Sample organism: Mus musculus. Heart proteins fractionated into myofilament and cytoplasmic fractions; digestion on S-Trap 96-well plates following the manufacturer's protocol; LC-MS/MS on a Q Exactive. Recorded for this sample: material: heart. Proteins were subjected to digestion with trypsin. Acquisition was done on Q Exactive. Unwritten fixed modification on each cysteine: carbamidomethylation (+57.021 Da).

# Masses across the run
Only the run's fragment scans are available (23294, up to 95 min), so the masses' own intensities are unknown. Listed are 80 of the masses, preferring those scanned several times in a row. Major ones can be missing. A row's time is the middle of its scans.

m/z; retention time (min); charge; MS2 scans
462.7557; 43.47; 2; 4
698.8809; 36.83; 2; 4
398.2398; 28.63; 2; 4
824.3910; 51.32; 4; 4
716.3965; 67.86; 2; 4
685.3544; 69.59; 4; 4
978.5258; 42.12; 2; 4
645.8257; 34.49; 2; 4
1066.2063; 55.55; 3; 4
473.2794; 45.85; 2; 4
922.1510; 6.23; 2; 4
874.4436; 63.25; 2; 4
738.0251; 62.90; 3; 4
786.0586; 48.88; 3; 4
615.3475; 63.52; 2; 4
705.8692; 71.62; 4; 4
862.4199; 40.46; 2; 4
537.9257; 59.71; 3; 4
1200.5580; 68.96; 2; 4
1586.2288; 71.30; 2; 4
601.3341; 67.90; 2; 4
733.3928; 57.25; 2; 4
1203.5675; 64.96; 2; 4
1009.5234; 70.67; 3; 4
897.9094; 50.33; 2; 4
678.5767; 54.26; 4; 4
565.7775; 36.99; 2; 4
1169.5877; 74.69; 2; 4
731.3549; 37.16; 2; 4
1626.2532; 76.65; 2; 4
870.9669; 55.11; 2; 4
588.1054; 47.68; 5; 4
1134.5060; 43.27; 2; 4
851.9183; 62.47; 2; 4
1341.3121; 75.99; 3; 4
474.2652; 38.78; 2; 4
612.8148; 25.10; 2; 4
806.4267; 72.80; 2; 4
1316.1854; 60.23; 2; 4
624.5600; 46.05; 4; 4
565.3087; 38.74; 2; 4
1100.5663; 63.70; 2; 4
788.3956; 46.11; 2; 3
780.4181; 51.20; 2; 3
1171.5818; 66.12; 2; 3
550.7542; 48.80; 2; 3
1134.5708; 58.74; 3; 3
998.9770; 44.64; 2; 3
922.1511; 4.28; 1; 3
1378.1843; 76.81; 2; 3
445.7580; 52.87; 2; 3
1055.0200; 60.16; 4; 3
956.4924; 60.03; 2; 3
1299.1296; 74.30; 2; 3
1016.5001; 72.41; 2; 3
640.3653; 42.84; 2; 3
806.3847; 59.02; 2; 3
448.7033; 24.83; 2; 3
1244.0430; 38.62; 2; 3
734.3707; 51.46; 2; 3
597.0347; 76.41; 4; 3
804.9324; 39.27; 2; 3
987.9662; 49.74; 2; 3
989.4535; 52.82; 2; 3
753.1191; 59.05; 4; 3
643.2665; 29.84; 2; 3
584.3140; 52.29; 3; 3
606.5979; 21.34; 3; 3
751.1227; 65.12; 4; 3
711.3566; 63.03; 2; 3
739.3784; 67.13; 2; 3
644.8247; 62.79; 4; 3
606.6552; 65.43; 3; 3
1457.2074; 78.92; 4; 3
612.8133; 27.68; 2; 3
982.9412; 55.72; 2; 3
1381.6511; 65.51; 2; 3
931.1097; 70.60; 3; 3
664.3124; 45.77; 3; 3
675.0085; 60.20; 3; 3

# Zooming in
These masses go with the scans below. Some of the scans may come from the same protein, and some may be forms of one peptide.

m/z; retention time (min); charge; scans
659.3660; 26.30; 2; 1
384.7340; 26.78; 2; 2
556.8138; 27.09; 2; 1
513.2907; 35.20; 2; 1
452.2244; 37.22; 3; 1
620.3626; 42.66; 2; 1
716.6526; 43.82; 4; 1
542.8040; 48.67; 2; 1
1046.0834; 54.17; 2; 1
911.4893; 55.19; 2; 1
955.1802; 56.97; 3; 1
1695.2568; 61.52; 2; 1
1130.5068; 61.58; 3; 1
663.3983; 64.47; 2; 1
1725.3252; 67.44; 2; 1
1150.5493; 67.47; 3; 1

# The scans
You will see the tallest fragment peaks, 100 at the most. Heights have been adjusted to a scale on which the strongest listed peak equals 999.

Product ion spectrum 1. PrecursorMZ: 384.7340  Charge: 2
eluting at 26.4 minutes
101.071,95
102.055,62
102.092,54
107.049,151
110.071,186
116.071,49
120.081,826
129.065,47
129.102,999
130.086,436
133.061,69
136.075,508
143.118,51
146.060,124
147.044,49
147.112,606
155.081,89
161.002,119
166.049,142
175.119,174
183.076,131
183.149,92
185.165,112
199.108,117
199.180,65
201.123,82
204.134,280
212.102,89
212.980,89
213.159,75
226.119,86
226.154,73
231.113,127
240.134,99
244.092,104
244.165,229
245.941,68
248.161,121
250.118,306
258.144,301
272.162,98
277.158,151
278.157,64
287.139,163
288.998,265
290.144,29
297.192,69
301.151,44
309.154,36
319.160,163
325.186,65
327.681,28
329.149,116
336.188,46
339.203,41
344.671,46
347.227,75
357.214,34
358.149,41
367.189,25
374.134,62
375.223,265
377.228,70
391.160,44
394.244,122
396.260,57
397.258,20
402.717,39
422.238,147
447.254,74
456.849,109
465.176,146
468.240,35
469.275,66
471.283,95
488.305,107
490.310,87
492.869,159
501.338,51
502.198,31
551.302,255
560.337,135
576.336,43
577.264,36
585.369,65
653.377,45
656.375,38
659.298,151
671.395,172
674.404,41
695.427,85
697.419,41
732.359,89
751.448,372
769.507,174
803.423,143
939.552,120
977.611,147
Marked peaks: y(1) +K at 147.112; y(2) +T at 248.161; y(3) +V at 347.227; b(2) +PG at 155.081; b(3) +G at 212.102; b(4) +P at 309.154; b(5) +I at 422.238; y(1)-H2O at 129.102; y(1)-NH3 at 130.086; a(5) at 394.244
What it could be: {"PGGPIVTK": "90%"}
Protein: Myosin-binding protein C, cardiac-type (Mybpc3, O70468)

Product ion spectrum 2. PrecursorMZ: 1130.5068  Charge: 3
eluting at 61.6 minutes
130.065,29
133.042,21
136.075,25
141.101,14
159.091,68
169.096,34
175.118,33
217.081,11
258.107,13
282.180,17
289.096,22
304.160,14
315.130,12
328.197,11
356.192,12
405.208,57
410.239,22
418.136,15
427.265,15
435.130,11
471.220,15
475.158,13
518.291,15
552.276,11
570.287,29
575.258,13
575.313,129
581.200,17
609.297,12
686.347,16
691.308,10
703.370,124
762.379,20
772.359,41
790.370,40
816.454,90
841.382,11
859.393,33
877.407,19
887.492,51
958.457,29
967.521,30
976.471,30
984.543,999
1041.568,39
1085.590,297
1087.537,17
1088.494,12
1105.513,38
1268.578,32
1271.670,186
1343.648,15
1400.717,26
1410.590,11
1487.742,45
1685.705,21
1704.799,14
Marked peaks: y(1) +R at 175.118; y(2) +E at 304.160; y(3) +T at 405.208; y(4) +L at 518.291; y(5) +G at 575.313; y(6) +Q at 703.370; y(7) +L at 816.454; y(8) +A at 887.492; y(9) +P at 984.543; y(10) +T at 1085.590; y(11) +W at 1271.670; y(12) +E at 1400.717; y(13) +S at 1487.742; y(15) +GC at 1704.799; b(7) at 570.287; b(9) +GY at 790.370; b(10) +S at 877.407; b(11) +V at 976.471; b(12) +E at 1105.513; b(13) +Y at 1268.578; b(16) +CQE at 1685.705; y(6)-NH3 at 686.347; y(9)-NH3 at 967.521; b(7)-H2O at 552.276; b(8)-H2O at 609.297; b(9)-H2O at 772.359; b(10)-H2O at 859.393; b(11)-H2O at 958.457; a(9) at 762.379; internal PA-CO at 141.101; internal PA at 169.096; internal SE at 217.081; internal QE at 258.107; internal PAL at 282.180; internal CQ at 289.096; internal QEG at 315.130; internal PALQ at 410.239; internal CQE at 418.136; internal CQEG at 475.158; internal EYCQ at 581.200; imm(C(cam)) at 133.042; imm(Y) at 136.075; imm(W) at 159.091
What it could be: {"VGAGGLDGYSVEYCQEGCSEWTPALQGLTER": "99%"}
Protein: Myosin-binding protein C, cardiac-type (Mybpc3, O70468)

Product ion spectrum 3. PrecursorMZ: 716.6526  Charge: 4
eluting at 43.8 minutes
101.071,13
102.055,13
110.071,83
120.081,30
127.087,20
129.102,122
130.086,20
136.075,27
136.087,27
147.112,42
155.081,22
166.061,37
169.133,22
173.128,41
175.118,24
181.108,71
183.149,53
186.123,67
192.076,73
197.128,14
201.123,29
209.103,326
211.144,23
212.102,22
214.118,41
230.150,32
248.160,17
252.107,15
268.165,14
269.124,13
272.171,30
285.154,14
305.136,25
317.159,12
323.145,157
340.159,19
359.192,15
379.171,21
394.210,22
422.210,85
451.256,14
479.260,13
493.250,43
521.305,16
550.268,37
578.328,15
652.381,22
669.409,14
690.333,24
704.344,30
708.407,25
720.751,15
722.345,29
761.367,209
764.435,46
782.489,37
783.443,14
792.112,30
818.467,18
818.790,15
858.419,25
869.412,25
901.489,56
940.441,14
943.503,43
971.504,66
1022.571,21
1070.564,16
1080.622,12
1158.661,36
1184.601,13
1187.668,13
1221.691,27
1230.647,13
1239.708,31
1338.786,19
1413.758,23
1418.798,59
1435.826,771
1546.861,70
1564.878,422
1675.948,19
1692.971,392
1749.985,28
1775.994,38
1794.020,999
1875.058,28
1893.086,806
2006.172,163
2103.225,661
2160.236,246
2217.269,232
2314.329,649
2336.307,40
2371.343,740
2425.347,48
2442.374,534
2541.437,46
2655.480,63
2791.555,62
Marked peaks: y(1) +R at 175.118; y(2) +P at 272.171; y(5) +LQR at 669.409; y(6) +I at 782.489; y(10) at 1239.708; y(11) +V at 1338.786; y(12) +P at 1435.826; y(13) +E at 1564.878; y(14) +K at 1692.971; y(15) +T at 1794.020; y(16) +V at 1893.086; y(17) +I at 2006.172; y(18) +P at 2103.225; y(19) +G at 2160.236; y(19) 2+ at 1080.622; y(19) 3+ at 720.751; y(20) +G at 2217.269; y(21) +P at 2314.329; y(22) +G at 2371.343; y(23) +A at 2442.374; y(23) 2+ at 1221.691; y(24) +V at 2541.437; y(25) +N at 2655.480; b(2) +AH at 209.103; b(3) +N at 323.145; b(4) +V at 422.210; b(5) +A at 493.250; b(6) +G at 550.268; b(8) +PG at 704.344; b(9) +G at 761.367; b(10) +P at 858.419; b(11) +I at 971.504; b(12) +V at 1070.564; y(5)-NH3 at 652.381; y(8)-NH3 at 1022.571; y(12)-NH3 at 1418.798; y(13)-H2O at 1546.861; y(14)-NH3 at 1675.948; y(15)-H2O at 1775.994; y(16)-H2O at 1875.058; y(23)-NH3 at 2425.347; b(3)-H2O at 305.136; a(2) at 181.108; a(11) at 943.503; internal GP-CO at 127.087; internal GP at 155.081; internal PV-CO at 169.133; internal VT-CO at 173.128; internal PI-CO at 183.149; internal NV-CO at 186.123; internal PV at 197.128; internal VT at 201.123; internal PI at 211.144; internal GPG at 212.102; internal NV at 214.118; internal TK at 230.150; internal HN at 252.107; internal GPI at 268.165; internal GPGG at 269.124; internal NVA at 285.154; internal TKE at 359.192; internal PGGPIV at 521.305; imm(Q) at 101.071; imm(E) at 102.055; imm(H) at 110.071
What it could be: {"AHNVAGPGGPIVTKEPVTVQEILQRPR": "99%"}
Protein: Myosin-binding protein C, cardiac-type (Mybpc3, O70468)

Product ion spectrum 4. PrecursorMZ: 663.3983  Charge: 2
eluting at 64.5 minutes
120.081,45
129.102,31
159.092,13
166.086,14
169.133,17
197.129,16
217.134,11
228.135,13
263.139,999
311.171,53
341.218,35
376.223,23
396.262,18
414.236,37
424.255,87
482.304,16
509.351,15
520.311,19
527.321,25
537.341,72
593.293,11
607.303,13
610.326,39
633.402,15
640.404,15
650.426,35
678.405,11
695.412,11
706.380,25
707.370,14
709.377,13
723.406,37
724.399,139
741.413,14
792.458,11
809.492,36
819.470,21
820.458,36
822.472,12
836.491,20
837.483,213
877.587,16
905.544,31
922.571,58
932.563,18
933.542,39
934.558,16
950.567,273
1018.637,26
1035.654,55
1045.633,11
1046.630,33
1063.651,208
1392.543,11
Marked peaks: y(1) +F at 166.086; y(2) +P at 263.139; y(3) +I at 376.223; b(4) at 414.236; b(7) +PVN at 724.399; b(8) +L at 837.483; b(9) +L at 950.567; b(10) +I at 1063.651; b(7)-NH3 at 707.370; b(8)-H2O at 819.470; b(8)-NH3 at 820.458; b(9)-H2O at 932.563; b(9)-NH3 at 933.542; b(10)-H2O at 1045.633; b(10)-NH3 at 1046.630; a(8) at 809.492; a(9) at 922.571; a(10) at 1035.654; internal PV-CO at 169.133; internal PV at 197.129; internal NL at 228.135; internal PVN at 311.171; internal NLL at 341.218; internal PVNL at 424.255; internal PVNLL at 537.341; internal PVNLLI at 650.426; imm(F) at 120.081
What it could be: {"KVGEPVNLLIPF": "99%"}
Protein: Myosin-binding protein C, cardiac-type (Mybpc3, O70468)

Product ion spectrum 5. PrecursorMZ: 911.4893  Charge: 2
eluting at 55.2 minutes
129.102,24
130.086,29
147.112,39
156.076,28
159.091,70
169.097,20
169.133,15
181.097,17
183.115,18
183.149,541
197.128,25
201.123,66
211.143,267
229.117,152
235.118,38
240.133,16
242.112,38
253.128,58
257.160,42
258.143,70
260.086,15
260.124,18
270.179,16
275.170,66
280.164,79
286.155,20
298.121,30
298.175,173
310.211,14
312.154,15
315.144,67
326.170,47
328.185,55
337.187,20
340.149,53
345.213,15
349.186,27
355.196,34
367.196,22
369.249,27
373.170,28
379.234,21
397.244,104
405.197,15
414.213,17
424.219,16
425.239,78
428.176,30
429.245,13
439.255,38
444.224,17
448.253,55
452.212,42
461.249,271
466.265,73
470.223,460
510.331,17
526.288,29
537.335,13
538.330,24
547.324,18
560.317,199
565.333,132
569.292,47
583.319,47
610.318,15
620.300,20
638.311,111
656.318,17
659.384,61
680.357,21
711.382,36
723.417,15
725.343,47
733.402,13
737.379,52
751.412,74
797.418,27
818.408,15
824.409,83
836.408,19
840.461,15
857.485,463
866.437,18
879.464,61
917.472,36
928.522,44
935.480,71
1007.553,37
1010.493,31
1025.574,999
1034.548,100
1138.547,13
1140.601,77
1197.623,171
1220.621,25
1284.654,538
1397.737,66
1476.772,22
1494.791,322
Marked peaks: y(1) +K at 147.112; y(2) +Q at 275.170; y(3) +W at 461.249; y(4) +V at 560.317; y(5) +V at 659.384; y(7) +PT at 857.485; y(8) +A at 928.522; y(9) +P at 1025.574; y(10) +D at 1140.601; y(11) +G at 1197.623; y(12) +S at 1284.654; y(13) +I at 1397.737; y(14) +P at 1494.791; b(2) +LD at 229.117; b(3) +V at 328.185; b(4) +P at 425.239; y(1)-H2O at 129.102; y(1)-NH3 at 130.086; y(2)-H2O at 257.160; y(2)-NH3 at 258.143; y(3)-NH3 at 444.224; y(7)-NH3 at 840.461; y(14)-H2O at 1476.772; a(2) at 201.123; a(4) at 397.244; internal PA at 169.097; internal VP-CO at 169.133; internal PI-CO at 183.149; internal VP at 197.128; internal PI at 211.143; internal SGD at 260.086; internal PIS-H2O at 280.164; internal VW at 286.155; internal PIS at 298.175; internal VPI at 310.211; internal DVP at 312.154; internal WQ at 315.144; internal PISG at 355.196; internal PAPT at 367.196; internal ISGD at 373.170; internal VWQ at 414.213; internal PAPTV at 466.265; internal PISGD at 470.223; internal PAPTVV at 565.333; internal PTVVW at 583.319; internal PTVVWQ at 711.382; imm(W) at 159.091
What it could be: {"LDVPISGDPAPTVVWQK": "99%"}
Protein: Myosin-binding protein C, cardiac-type (Mybpc3, O70468)

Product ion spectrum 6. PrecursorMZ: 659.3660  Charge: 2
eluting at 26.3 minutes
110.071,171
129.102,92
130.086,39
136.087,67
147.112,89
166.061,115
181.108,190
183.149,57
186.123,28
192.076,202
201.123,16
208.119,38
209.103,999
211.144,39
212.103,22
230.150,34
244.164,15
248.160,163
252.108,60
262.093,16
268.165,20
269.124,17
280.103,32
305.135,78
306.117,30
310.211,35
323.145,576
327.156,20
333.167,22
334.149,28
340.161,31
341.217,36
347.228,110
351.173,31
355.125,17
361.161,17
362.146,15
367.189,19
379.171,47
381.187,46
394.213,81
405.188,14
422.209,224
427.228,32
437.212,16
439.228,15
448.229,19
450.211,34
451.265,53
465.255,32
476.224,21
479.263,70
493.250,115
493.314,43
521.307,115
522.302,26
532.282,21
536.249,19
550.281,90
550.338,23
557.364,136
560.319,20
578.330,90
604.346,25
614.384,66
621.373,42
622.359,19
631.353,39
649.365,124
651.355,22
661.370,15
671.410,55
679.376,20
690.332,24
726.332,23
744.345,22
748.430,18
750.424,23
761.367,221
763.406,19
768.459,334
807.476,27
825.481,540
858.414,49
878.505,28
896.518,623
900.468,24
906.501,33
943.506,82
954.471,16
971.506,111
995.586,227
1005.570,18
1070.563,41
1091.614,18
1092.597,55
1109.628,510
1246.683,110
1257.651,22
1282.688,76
Against scan 1, this peptide measures about 549.26 Da heavier. The peaks in common include scan 1's y(1), y(2) and y(3). Moved by the same mass: scan 1's b(3) to 761.367 (b(9) here), b(4) to 858.414 (b(10) here), b(5) to 971.506 (b(11) here).
Marked peaks: y(1) +K at 147.112; y(2) +T at 248.160; y(3) +V at 347.228; y(5) +PI at 557.364; y(6) +G at 614.384; y(7) +G at 671.410; y(8) +P at 768.459; y(9) +G at 825.481; y(10) +A at 896.518; y(11) +V at 995.586; y(12) +N at 1109.628; y(13) +H at 1246.683; b(2) +AH at 209.103; b(3) +N at 323.145; b(4) +V at 422.209; b(5) +A at 493.250; b(9) at 761.367; b(9) 2+ at 381.187; b(10) +P at 858.414; b(11) +I at 971.506; b(12) +V at 1070.563; y(1)-H2O at 129.102; y(1)-NH3 at 130.086; y(2)-H2O at 230.150; y(9)-H2O at 807.476; y(10)-H2O at 878.505; y(12)-H2O at 1091.614; y(12)-NH3 at 1092.597; b(3)-H2O at 305.135; b(3)-NH3 at 306.117; b(4)-NH3 at 405.188; b(5)-NH3 at 476.224; b(9)-NH3 at 744.345; b(11)-NH3 at 954.471; a(2) at 181.108; a(5) at 465.255; a(11) at 943.506; internal PI-CO at 183.149; internal VT at 201.123; internal PI at 211.144; internal GPG at 212.103; internal HN at 252.108; internal GPI at 268.165; internal GPGG at 269.124; internal PIV at 310.211; internal PGGPIV at 521.307; imm(H) at 110.071
What it could be: {"AHNVAGPGGPIVTK": "99%"}
Protein: Myosin-binding protein C, cardiac-type (Mybpc3, O70468)

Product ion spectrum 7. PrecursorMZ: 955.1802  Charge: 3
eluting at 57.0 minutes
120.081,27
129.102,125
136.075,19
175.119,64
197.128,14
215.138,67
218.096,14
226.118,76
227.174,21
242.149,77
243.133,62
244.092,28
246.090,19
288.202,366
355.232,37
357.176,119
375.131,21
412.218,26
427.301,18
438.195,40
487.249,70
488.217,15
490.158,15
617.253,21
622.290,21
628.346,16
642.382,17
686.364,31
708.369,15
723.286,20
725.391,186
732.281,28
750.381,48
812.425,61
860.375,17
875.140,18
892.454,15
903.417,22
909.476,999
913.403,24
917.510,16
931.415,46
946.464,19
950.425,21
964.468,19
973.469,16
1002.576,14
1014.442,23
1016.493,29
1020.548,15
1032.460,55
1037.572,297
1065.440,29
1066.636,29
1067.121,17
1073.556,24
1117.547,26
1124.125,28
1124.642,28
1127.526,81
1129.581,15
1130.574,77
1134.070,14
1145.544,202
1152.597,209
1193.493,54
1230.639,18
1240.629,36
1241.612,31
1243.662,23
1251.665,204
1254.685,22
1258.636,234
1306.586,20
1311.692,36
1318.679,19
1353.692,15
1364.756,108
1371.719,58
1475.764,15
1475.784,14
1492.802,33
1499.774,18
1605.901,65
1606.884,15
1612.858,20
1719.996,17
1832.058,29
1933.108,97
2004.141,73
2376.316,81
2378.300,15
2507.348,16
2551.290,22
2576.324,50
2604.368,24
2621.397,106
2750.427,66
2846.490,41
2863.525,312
Marked peaks: y(1) +R at 175.119; y(2) +I at 288.202; y(5) +PQD at 628.346; y(6) +P at 725.391; y(7) +S at 812.425; y(8) +P at 909.476; y(9) +K at 1037.572; y(10) +D at 1152.597; y(11) +V at 1251.665; y(12) +I at 1364.756; y(13) +Q at 1492.802; y(14) +L at 1605.901; y(16) +LI at 1832.058; y(17) +T at 1933.108; y(18) +A at 2004.141; y(18) 2+ at 1002.576; y(20) 2+ +DK at 1124.125; y(21) +E at 2376.316; y(22) +M at 2507.348; y(23) +N at 2621.397; y(24) +E at 2750.427; b(2) +IE at 243.133; b(3) +N at 357.176; b(4) +M at 488.217; b(5) +E at 617.253; b(6) +D at 732.281; b(7) +K at 860.375; b(8) +A at 931.415; b(9) +T at 1032.460; b(10) +L at 1145.544; b(11) +I at 1258.636; b(12) +L at 1371.719; b(12) 2+ at 686.364; b(13) +Q at 1499.774; b(14) +I at 1612.858; b(23) at 2576.324; y(6)-NH3 at 708.369; y(8)-NH3 at 892.454; y(9)-NH3 at 1020.548; y(13)-NH3 at 1475.784; y(23)-NH3 at 2604.368; b(8)-H2O at 913.403; b(9)-H2O at 1014.442; b(10)-H2O at 1127.526; b(11)-H2O at 1240.629; b(11)-NH3 at 1241.612; b(12)-H2O at 1353.692; a(2) at 215.138; a(8) at 903.417; a(10) at 1117.547; a(11) at 1230.639; p at 2863.525; internal NM-CO at 218.096; internal PQ at 226.118; internal LI at 227.174; internal LQ at 242.149; internal EN at 244.092; internal NM at 246.090; internal ILQ at 355.232; internal ENM at 375.131; internal PPQD at 438.195; internal NMED at 490.158
What it could be: {"IENMEDKATLILQIVDKPSPPQDIR": "99%"}
Protein: Myosin-binding protein C, cardiac-type (Mybpc3, O70468)

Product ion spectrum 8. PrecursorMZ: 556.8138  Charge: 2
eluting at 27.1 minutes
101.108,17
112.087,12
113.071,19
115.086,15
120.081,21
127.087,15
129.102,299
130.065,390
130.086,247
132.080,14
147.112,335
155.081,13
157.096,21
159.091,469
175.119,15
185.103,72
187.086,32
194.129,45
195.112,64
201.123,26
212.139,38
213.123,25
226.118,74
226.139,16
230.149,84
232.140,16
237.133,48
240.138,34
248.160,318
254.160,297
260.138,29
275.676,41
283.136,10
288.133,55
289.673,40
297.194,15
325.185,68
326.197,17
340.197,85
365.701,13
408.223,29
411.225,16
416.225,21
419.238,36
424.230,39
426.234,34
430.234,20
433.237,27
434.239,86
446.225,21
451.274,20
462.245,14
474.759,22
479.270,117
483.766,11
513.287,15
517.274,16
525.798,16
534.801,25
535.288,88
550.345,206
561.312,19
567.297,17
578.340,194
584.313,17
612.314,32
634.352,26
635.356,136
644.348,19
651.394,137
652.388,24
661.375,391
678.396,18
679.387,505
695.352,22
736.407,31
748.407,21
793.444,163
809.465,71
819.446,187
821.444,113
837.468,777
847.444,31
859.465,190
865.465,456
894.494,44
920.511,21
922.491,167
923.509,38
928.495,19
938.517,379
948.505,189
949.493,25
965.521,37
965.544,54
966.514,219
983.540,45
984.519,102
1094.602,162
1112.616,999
Marked peaks: y(1) +K at 147.112; y(2) +T at 248.160; y(3) +W at 434.239; y(4) +T at 535.288; y(5) +V at 634.352; y(7) +PQ at 859.465; y(7) 2+ at 430.234; b(2) +PR at 254.160; b(4) +PQ at 479.270; b(4) 2+ at 240.138; b(5) +V at 578.340; b(5) 2+ at 289.673; b(6) +T at 679.387; b(6) 2+ at 340.197; b(7) +W at 865.465; b(7) 2+ at 433.237; b(8) +T at 966.514; y(1)-H2O at 129.102; y(1)-NH3 at 130.086; y(2)-H2O at 230.149; y(3)-H2O at 416.225; y(4)-H2O at 517.274; b(2)-NH3 at 237.133; b(4)-NH3 at 462.245; b(5)-NH3 at 561.312; b(6)-H2O at 661.375; b(7)-H2O 2+ at 424.230; b(8)-H2O at 948.505; b(8)-NH3 at 949.493; b(8)-H2O 2+ at 474.759; a(4) at 451.274; a(5) at 550.345; a(6) at 651.394; a(7) at 837.468; a(8) at 938.517; p at 1112.616; internal VT at 201.123; internal PQ at 226.118; internal TW-CO at 260.138; internal TW at 288.133; internal PQV at 325.185; internal PQVT at 426.234; internal PQVTW at 612.314; imm(K) at 101.108; imm(R-NH3) at 112.087; imm(W) at 159.091
What it could be: {"PRPQVTWTK": "99%"}
Protein: Myosin-binding protein C, cardiac-type (Mybpc3, O70468)

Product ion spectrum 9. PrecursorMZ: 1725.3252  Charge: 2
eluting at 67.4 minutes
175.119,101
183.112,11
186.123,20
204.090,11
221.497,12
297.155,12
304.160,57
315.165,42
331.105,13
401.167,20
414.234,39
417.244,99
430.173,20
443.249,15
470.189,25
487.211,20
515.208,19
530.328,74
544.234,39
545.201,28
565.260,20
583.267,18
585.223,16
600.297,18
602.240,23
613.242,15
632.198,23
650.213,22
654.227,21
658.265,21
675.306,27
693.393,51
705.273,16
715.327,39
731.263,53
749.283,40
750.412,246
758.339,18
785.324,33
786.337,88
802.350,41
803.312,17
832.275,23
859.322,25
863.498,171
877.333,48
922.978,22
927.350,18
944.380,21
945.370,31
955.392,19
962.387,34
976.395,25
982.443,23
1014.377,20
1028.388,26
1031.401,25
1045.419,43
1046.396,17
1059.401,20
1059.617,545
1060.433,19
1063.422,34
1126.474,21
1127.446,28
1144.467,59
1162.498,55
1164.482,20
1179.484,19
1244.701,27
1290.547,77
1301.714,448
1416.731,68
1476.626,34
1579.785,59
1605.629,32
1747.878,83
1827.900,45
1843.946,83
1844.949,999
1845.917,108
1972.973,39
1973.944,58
Marked peaks: y(1) +R at 175.119; y(2) +E at 304.160; y(3) +L at 417.244; y(4) +I at 530.328; y(5) +Y at 693.393; y(6) +G at 750.412; y(7) +L at 863.498; y(9) +PV at 1059.617; y(11) +GQ at 1244.701; y(12) +G at 1301.714; y(13) +D at 1416.731; y(14) +Y at 1579.785; y(16) +PA at 1747.878; y(17) +P at 1844.949; y(17) 2+ at 922.978; b(3) +ISN at 315.165; b(4) +V at 414.234; b(6) +GE at 600.297; b(7) +D at 715.327; b(8) +S at 802.350; b(9) +C at 962.387; b(10) +T at 1063.422; b(11) +V at 1162.498; b(12) +Q at 1290.547; b(13) +W at 1476.626; y(17)-NH3 at 1827.900; b(2)-H2O at 183.112; b(3)-H2O at 297.155; b(6)-NH3 at 583.267; b(8)-NH3 at 785.324; b(9)-H2O at 944.380; b(9)-NH3 at 945.370; b(10)-H2O at 1045.419; b(10)-NH3 at 1046.396; internal VGED at 401.167
What it could be: {"ISNVGEDSCTVQWEPPAYDGGQPVLGYILER": "99%"}
Protein: Myosin-binding protein C, cardiac-type (Mybpc3, O70468)

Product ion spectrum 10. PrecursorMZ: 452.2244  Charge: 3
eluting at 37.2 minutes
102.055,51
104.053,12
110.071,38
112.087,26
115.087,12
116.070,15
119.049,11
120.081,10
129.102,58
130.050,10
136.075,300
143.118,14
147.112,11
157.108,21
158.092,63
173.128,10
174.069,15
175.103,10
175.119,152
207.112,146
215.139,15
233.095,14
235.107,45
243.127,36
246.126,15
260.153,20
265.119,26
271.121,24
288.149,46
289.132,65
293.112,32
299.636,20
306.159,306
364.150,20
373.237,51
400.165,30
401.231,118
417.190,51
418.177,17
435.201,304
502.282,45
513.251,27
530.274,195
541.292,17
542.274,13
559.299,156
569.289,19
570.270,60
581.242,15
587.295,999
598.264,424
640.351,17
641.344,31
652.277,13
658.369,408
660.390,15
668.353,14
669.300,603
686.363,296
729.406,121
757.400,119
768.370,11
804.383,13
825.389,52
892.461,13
Marked peaks: y(1) +R at 175.119; y(2) +M at 306.159; y(3) +E at 435.201; y(4) +Y at 598.264; y(4) 2+ at 299.636; y(5) +A at 669.300; y(6) +V at 768.370; y(7) +G at 825.389; b(2) +RM at 288.149; b(3) +I at 401.231; b(4) +E at 530.274; b(5) +G at 587.295; b(6) +V at 686.363; b(7) +A at 757.400; y(1)-H2O at 157.108; y(1)-NH3 at 158.092; y(2)-NH3 at 289.132; y(3)-H2O at 417.190; y(3)-NH3 at 418.177; y(4)-NH3 at 581.242; y(5)-NH3 at 652.277; b(2)-NH3 at 271.121; b(4)-NH3 at 513.251; b(5)-H2O at 569.289; b(5)-NH3 at 570.270; b(6)-H2O at 668.353; a(2) at 260.153; a(3) at 373.237; a(4) at 502.282; a(5) at 559.299; a(6) at 658.369; a(7) at 729.406; internal AY-CO at 207.112; internal AY at 235.107; internal YE-CO at 265.119; internal YE at 293.112; internal AYE at 364.150; imm(E) at 102.055; imm(M) at 104.053; imm(R-NH3) at 112.087; imm(Y) at 136.075
What it could be: {"RMIEGVAYEMR": "99%"}
Protein: Myosin-binding protein C, cardiac-type (Mybpc3, O70468)

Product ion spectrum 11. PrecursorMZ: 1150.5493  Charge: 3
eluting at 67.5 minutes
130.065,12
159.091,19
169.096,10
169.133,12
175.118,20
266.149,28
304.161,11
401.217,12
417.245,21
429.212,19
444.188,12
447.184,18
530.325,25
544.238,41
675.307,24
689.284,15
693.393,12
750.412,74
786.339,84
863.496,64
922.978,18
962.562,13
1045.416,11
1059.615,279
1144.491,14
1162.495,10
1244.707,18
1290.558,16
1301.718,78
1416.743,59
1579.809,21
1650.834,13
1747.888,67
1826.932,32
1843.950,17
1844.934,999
Same neutral mass as scan 9, at another charge and at about the same time. Recurring here: scan 9's y(9), y(11), y(12), y(13), y(14), y(16), y(17) and y(17) 2+.
Marked peaks: y(1) +R at 175.118; y(2) +E at 304.161; y(3) +L at 417.245; y(4) +I at 530.325; y(5) +Y at 693.393; y(6) +G at 750.412; y(7) +L at 863.496; y(8) +V at 962.562; y(9) +P at 1059.615; y(11) +GQ at 1244.707; y(12) +G at 1301.718; y(13) +D at 1416.743; y(14) +Y at 1579.809; y(15) +A at 1650.834; y(16) +P at 1747.888; y(17) +P at 1844.934; y(17) 2+ at 922.978; b(11) at 1162.495; b(12) +Q at 1290.558; y(17)-H2O at 1826.932; b(10)-H2O at 1045.416; b(11)-H2O at 1144.491; internal PA at 169.096; internal PPA at 266.149; internal PPAY at 429.212; internal QWE at 444.188; internal PAYD at 447.184; internal PPAYD at 544.238; imm(W) at 159.091
What it could be: {"ISNVGEDSCTVQWEPPAYDGGQPVLGYILER": "99%"}
Protein: Myosin-binding protein C, cardiac-type (Mybpc3, O70468)

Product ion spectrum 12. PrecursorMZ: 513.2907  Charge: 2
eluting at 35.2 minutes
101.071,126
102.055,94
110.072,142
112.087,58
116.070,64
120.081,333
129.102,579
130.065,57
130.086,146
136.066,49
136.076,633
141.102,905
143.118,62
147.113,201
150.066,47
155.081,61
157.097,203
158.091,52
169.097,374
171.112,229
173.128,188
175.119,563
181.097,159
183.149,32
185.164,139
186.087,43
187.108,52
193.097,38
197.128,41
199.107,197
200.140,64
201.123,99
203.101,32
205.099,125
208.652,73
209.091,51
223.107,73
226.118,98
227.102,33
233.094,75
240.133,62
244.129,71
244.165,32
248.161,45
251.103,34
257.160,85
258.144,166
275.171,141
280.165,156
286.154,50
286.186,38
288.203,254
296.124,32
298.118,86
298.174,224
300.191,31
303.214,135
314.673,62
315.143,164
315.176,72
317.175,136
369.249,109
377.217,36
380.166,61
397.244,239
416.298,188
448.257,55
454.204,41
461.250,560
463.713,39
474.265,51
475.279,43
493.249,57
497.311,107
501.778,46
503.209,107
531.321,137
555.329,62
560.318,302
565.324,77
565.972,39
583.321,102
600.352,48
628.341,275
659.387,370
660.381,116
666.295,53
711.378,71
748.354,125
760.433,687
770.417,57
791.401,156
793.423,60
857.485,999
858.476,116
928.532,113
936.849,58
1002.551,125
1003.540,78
Compared with scan 5, the neutral mass is about 796.40 Da lighter. Shared peaks include that scan's y(1), y(2), y(3), y(4), y(5) and y(7).
Marked peaks: y(1) +K at 147.113; y(2) +Q at 275.171; y(3) +W at 461.250; y(4) +V at 560.318; y(5) +V at 659.387; y(6) +T at 760.433; y(7) +P at 857.485; b(2) +PA at 169.097; y(1)-H2O at 129.102; y(1)-NH3 at 130.086; y(2)-H2O at 257.160; y(2)-NH3 at 258.144; b(5)-H2O at 448.257; a(2) at 141.102; internal PTV-H2O at 280.165; internal PTV at 298.174; internal TVV at 300.191; internal PTVV at 397.244; internal PTVVW at 583.321; internal PTVVWQ at 711.378; imm(Q) at 101.071
What it could be: {"PAPTVVWQK": "99%"}
Protein: Myosin-binding protein C, cardiac-type (Mybpc3, O70468)

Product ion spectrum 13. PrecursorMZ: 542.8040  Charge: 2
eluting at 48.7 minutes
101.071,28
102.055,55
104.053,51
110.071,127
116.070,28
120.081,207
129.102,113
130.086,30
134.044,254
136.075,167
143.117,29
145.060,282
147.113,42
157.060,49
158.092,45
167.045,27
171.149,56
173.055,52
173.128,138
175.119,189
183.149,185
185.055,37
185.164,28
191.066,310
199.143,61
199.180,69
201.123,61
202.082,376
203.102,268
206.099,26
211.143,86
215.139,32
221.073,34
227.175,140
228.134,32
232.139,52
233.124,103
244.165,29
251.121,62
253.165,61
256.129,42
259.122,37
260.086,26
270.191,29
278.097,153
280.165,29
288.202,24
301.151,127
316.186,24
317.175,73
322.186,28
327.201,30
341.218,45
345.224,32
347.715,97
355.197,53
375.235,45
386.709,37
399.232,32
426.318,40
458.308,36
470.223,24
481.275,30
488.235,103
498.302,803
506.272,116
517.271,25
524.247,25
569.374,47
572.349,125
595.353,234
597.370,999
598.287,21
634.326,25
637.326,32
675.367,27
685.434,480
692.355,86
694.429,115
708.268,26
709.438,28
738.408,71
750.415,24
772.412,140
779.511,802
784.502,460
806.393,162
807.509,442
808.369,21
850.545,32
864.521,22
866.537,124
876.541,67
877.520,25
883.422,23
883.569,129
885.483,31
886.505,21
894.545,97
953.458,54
Marked peaks: y(1) +D at 134.044; y(2) +G at 191.066; y(3) +S at 278.097; y(5) +PI at 488.235; b(2) +LR at 270.191; b(4) +LD at 498.302; b(5) +V at 597.370; b(6) +P at 694.429; b(6) 2+ at 347.715; b(7) +I at 807.509; b(8) +S at 894.545; y(2)-H2O at 173.055; y(3)-H2O at 260.086; y(5)-H2O at 470.223; b(2)-NH3 at 253.165; b(4)-NH3 at 481.275; b(8)-NH3 at 877.520; a(5) at 569.374; a(7) at 779.511; a(8) at 866.537; internal PISG at 355.197
What it could be: {"LRLDVPISGD": "99%"}
Protein: Myosin-binding protein C, cardiac-type (Mybpc3, O70468)

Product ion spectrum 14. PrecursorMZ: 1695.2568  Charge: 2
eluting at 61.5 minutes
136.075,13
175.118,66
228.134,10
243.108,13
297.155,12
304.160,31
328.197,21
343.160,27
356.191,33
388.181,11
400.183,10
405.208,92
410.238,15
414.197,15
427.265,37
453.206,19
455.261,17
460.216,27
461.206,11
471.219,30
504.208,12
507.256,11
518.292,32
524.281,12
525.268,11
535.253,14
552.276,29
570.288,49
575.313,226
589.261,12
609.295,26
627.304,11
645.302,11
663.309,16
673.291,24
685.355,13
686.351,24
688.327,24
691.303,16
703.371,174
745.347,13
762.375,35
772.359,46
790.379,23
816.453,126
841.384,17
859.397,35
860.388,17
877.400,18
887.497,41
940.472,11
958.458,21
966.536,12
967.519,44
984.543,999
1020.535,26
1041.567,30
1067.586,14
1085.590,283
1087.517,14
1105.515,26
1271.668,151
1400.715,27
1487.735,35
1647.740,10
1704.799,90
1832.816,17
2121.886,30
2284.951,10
The same neutral mass as scan 2, at another charge and at about the same time. Shared peaks include that scan's y(7), y(8), y(9), y(10), y(11), y(12), y(13) and y(15).
Marked peaks: y(1) +R at 175.118; y(2) +E at 304.160; y(3) +T at 405.208; y(4) +L at 518.292; y(5) +G at 575.313; y(6) +Q at 703.371; y(7) +L at 816.453; y(8) +A at 887.497; y(9) +P at 984.543; y(10) +T at 1085.590; y(11) +W at 1271.668; y(12) +E at 1400.715; y(13) +S at 1487.735; y(15) +GC at 1704.799; b(3) +VGA at 228.134; b(6) +GGL at 455.261; b(7) +D at 570.288; b(8) +G at 627.304; b(9) +Y at 790.379; b(10) +S at 877.400; b(12) +VE at 1105.515; y(3)-NH3 at 388.181; y(6)-H2O at 685.355; y(6)-NH3 at 686.351; y(9)-H2O at 966.536; y(9)-NH3 at 967.519; y(10)-H2O at 1067.586; b(7)-H2O at 552.276; b(8)-H2O at 609.295; b(9)-H2O at 772.359; b(10)-H2O at 859.397; b(11)-H2O at 958.458; a(6) at 427.265; a(9) at 762.375; internal GAGG at 243.108; internal GGLD at 343.160; internal PALQ at 410.238; internal SEWT at 504.208; imm(Y) at 136.075
What it could be: {"VGAGGLDGYSVEYCQEGCSEWTPALQGLTER": "99%"}
Protein: Myosin-binding protein C, cardiac-type (Mybpc3, O70468)

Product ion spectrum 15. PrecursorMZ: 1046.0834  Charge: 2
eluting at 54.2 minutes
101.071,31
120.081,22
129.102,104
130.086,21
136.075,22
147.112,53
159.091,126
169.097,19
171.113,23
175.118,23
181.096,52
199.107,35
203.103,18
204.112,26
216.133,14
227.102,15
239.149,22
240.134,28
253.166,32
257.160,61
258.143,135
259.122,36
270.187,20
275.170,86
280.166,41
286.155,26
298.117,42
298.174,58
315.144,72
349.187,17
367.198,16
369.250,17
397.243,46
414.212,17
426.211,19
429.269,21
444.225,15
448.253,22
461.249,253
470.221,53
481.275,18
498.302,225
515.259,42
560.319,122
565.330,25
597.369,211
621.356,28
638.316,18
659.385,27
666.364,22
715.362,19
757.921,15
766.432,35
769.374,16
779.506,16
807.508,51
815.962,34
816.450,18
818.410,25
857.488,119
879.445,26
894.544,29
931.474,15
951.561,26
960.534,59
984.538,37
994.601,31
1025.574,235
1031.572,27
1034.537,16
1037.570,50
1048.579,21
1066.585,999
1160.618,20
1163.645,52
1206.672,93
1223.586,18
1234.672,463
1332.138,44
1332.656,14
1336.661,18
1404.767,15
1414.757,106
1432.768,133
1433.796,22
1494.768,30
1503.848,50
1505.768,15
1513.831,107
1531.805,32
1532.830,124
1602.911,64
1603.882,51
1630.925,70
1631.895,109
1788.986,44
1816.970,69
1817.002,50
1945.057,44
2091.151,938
Against scan 5, the neutral mass is about 269.19 Da heavier. Recurring here: that scan's y(1), y(2), y(3), y(4), y(5), y(7), y(9) and y(14). Shifted by that mass: that scan's b(2) to 498.302 (b(4) here), b(3) to 597.369 (b(5) here).
Marked peaks: y(1) +K at 147.112; y(2) +Q at 275.170; y(3) +W at 461.249; y(4) +V at 560.319; y(5) +V at 659.385; y(7) +PT at 857.488; y(9) +PA at 1025.574; y(14) at 1494.768; b(4) at 498.302; b(5) +V at 597.369; b(7) +PI at 807.508; b(8) +S at 894.544; b(9) +G at 951.561; b(10) +D at 1066.585; b(11) +P at 1163.645; b(12) +A at 1234.672; b(13) 2+ +P at 666.364; b(14) +T at 1432.768; b(15) 2+ +V at 766.432; b(16) +V at 1630.925; b(16) 2+ at 815.962; b(17) +W at 1817.002; b(18) +Q at 1945.057; y(1)-H2O at 129.102; y(1)-NH3 at 130.086; y(2)-H2O at 257.160; y(2)-NH3 at 258.143; y(3)-NH3 at 444.225; b(2)-NH3 at 253.166; b(4)-NH3 at 481.275; b(10)-H2O at 1048.579; b(14)-H2O at 1414.757; b(15)-H2O at 1513.831; b(15)-NH3 2+ at 757.921; a(7) at 779.506; a(16) at 1602.911; a(17) at 1788.986; p-NH3 2+ at 1037.570; p at 2091.151; internal PA at 169.097; internal PT-CO at 171.113; internal PT-H2O at 181.096; internal PT at 199.107; internal PIS-H2O at 280.166; internal VW at 286.155; internal PIS at 298.174; internal WQ at 315.144; internal PAPT at 367.198; internal VPIS at 397.243; internal VWQ at 414.212; internal PISGD at 470.221; internal PAPTVV at 565.330; imm(Q) at 101.071; imm(W) at 159.091
What it could be: {"LRLDVPISGDPAPTVVWQK": "99%"}
Protein: Myosin-binding protein C, cardiac-type (Mybpc3, O70468)

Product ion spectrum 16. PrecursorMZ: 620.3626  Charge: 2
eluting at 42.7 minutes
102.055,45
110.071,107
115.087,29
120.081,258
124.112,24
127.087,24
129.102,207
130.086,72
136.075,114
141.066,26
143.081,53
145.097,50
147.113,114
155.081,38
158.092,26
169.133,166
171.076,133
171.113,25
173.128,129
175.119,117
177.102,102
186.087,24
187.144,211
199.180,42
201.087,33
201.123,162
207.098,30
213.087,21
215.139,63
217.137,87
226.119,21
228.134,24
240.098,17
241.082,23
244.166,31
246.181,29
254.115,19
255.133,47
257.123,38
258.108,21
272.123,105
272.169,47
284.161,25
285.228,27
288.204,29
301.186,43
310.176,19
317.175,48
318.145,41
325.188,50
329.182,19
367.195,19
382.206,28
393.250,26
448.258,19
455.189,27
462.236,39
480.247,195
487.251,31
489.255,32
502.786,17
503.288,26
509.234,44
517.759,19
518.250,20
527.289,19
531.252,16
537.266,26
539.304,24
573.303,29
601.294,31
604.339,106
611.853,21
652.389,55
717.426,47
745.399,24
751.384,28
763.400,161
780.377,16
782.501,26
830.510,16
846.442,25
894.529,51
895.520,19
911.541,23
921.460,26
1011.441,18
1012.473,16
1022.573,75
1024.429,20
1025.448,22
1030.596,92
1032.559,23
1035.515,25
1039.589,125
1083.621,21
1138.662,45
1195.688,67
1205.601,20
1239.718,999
Relative to scan 3, this peptide measures about 1623.87 Da lighter. The peaks in common include that scan's y(1), y(2) and y(6).
Marked peaks: y(1) +R at 175.119; y(2) +P at 272.169; y(6) at 782.501; y(7) +E at 911.541; y(8) +Q at 1039.589; y(9) +V at 1138.662; b(2) +TV at 201.123; b(3) +Q at 329.182; y(1)-NH3 at 158.092; y(4)-NH3 at 539.304; y(5)-NH3 at 652.389; y(7)-NH3 at 894.529; y(8)-NH3 at 1022.573; a(2) at 173.128; a(3) at 301.186; p-NH3 2+ at 611.853; p at 1239.718; imm(E) at 102.055
What it could be: {"TVQEILQRPR": "99%"}
Protein: Myosin-binding protein C, cardiac-type (Mybpc3, O70468)

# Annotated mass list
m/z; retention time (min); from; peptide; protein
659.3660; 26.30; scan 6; AHNVAGPGGPIVTK; Mybpc3
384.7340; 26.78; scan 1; PGGPIVTK; Mybpc3
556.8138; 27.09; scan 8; PRPQVTWTK; Mybpc3
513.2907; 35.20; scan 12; PAPTVVWQK; Mybpc3
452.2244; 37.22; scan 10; RMIEGVAYEMR; Mybpc3
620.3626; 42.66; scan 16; TVQEILQRPR; Mybpc3
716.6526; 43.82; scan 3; AHNVAGPGGPIVTKEPVTVQEILQRPR; Mybpc3
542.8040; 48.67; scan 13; LRLDVPISGD; Mybpc3
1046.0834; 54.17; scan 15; LRLDVPISGDPAPTVVWQK; Mybpc3
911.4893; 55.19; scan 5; LDVPISGDPAPTVVWQK; Mybpc3
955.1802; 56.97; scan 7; IENMEDKATLILQIVDKPSPPQDIR; Mybpc3
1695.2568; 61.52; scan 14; VGAGGLDGYSVEYCQEGCSEWTPALQGLTER; Mybpc3
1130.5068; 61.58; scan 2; VGAGGLDGYSVEYCQEGCSEWTPALQGLTER; Mybpc3
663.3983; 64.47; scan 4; KVGEPVNLLIPF; Mybpc3
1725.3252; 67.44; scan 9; ISNVGEDSCTVQWEPPAYDGGQPVLGYILER; Mybpc3
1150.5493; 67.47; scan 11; ISNVGEDSCTVQWEPPAYDGGQPVLGYILER; Mybpc3

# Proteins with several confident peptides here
- Scans 1, 2, 3, 4, 5, 6, 7, 8, 9, 10, 11, 12, 13, 14, 15 and 16: 14 peptides of Myosin-binding protein C, cardiac-type (Mybpc3, O70468). These scans cover residues 663-681, 776-806, 831-841, 892-922, 942-968, 982-993, 997-1005 and 1045-1069 of its 1270 residues.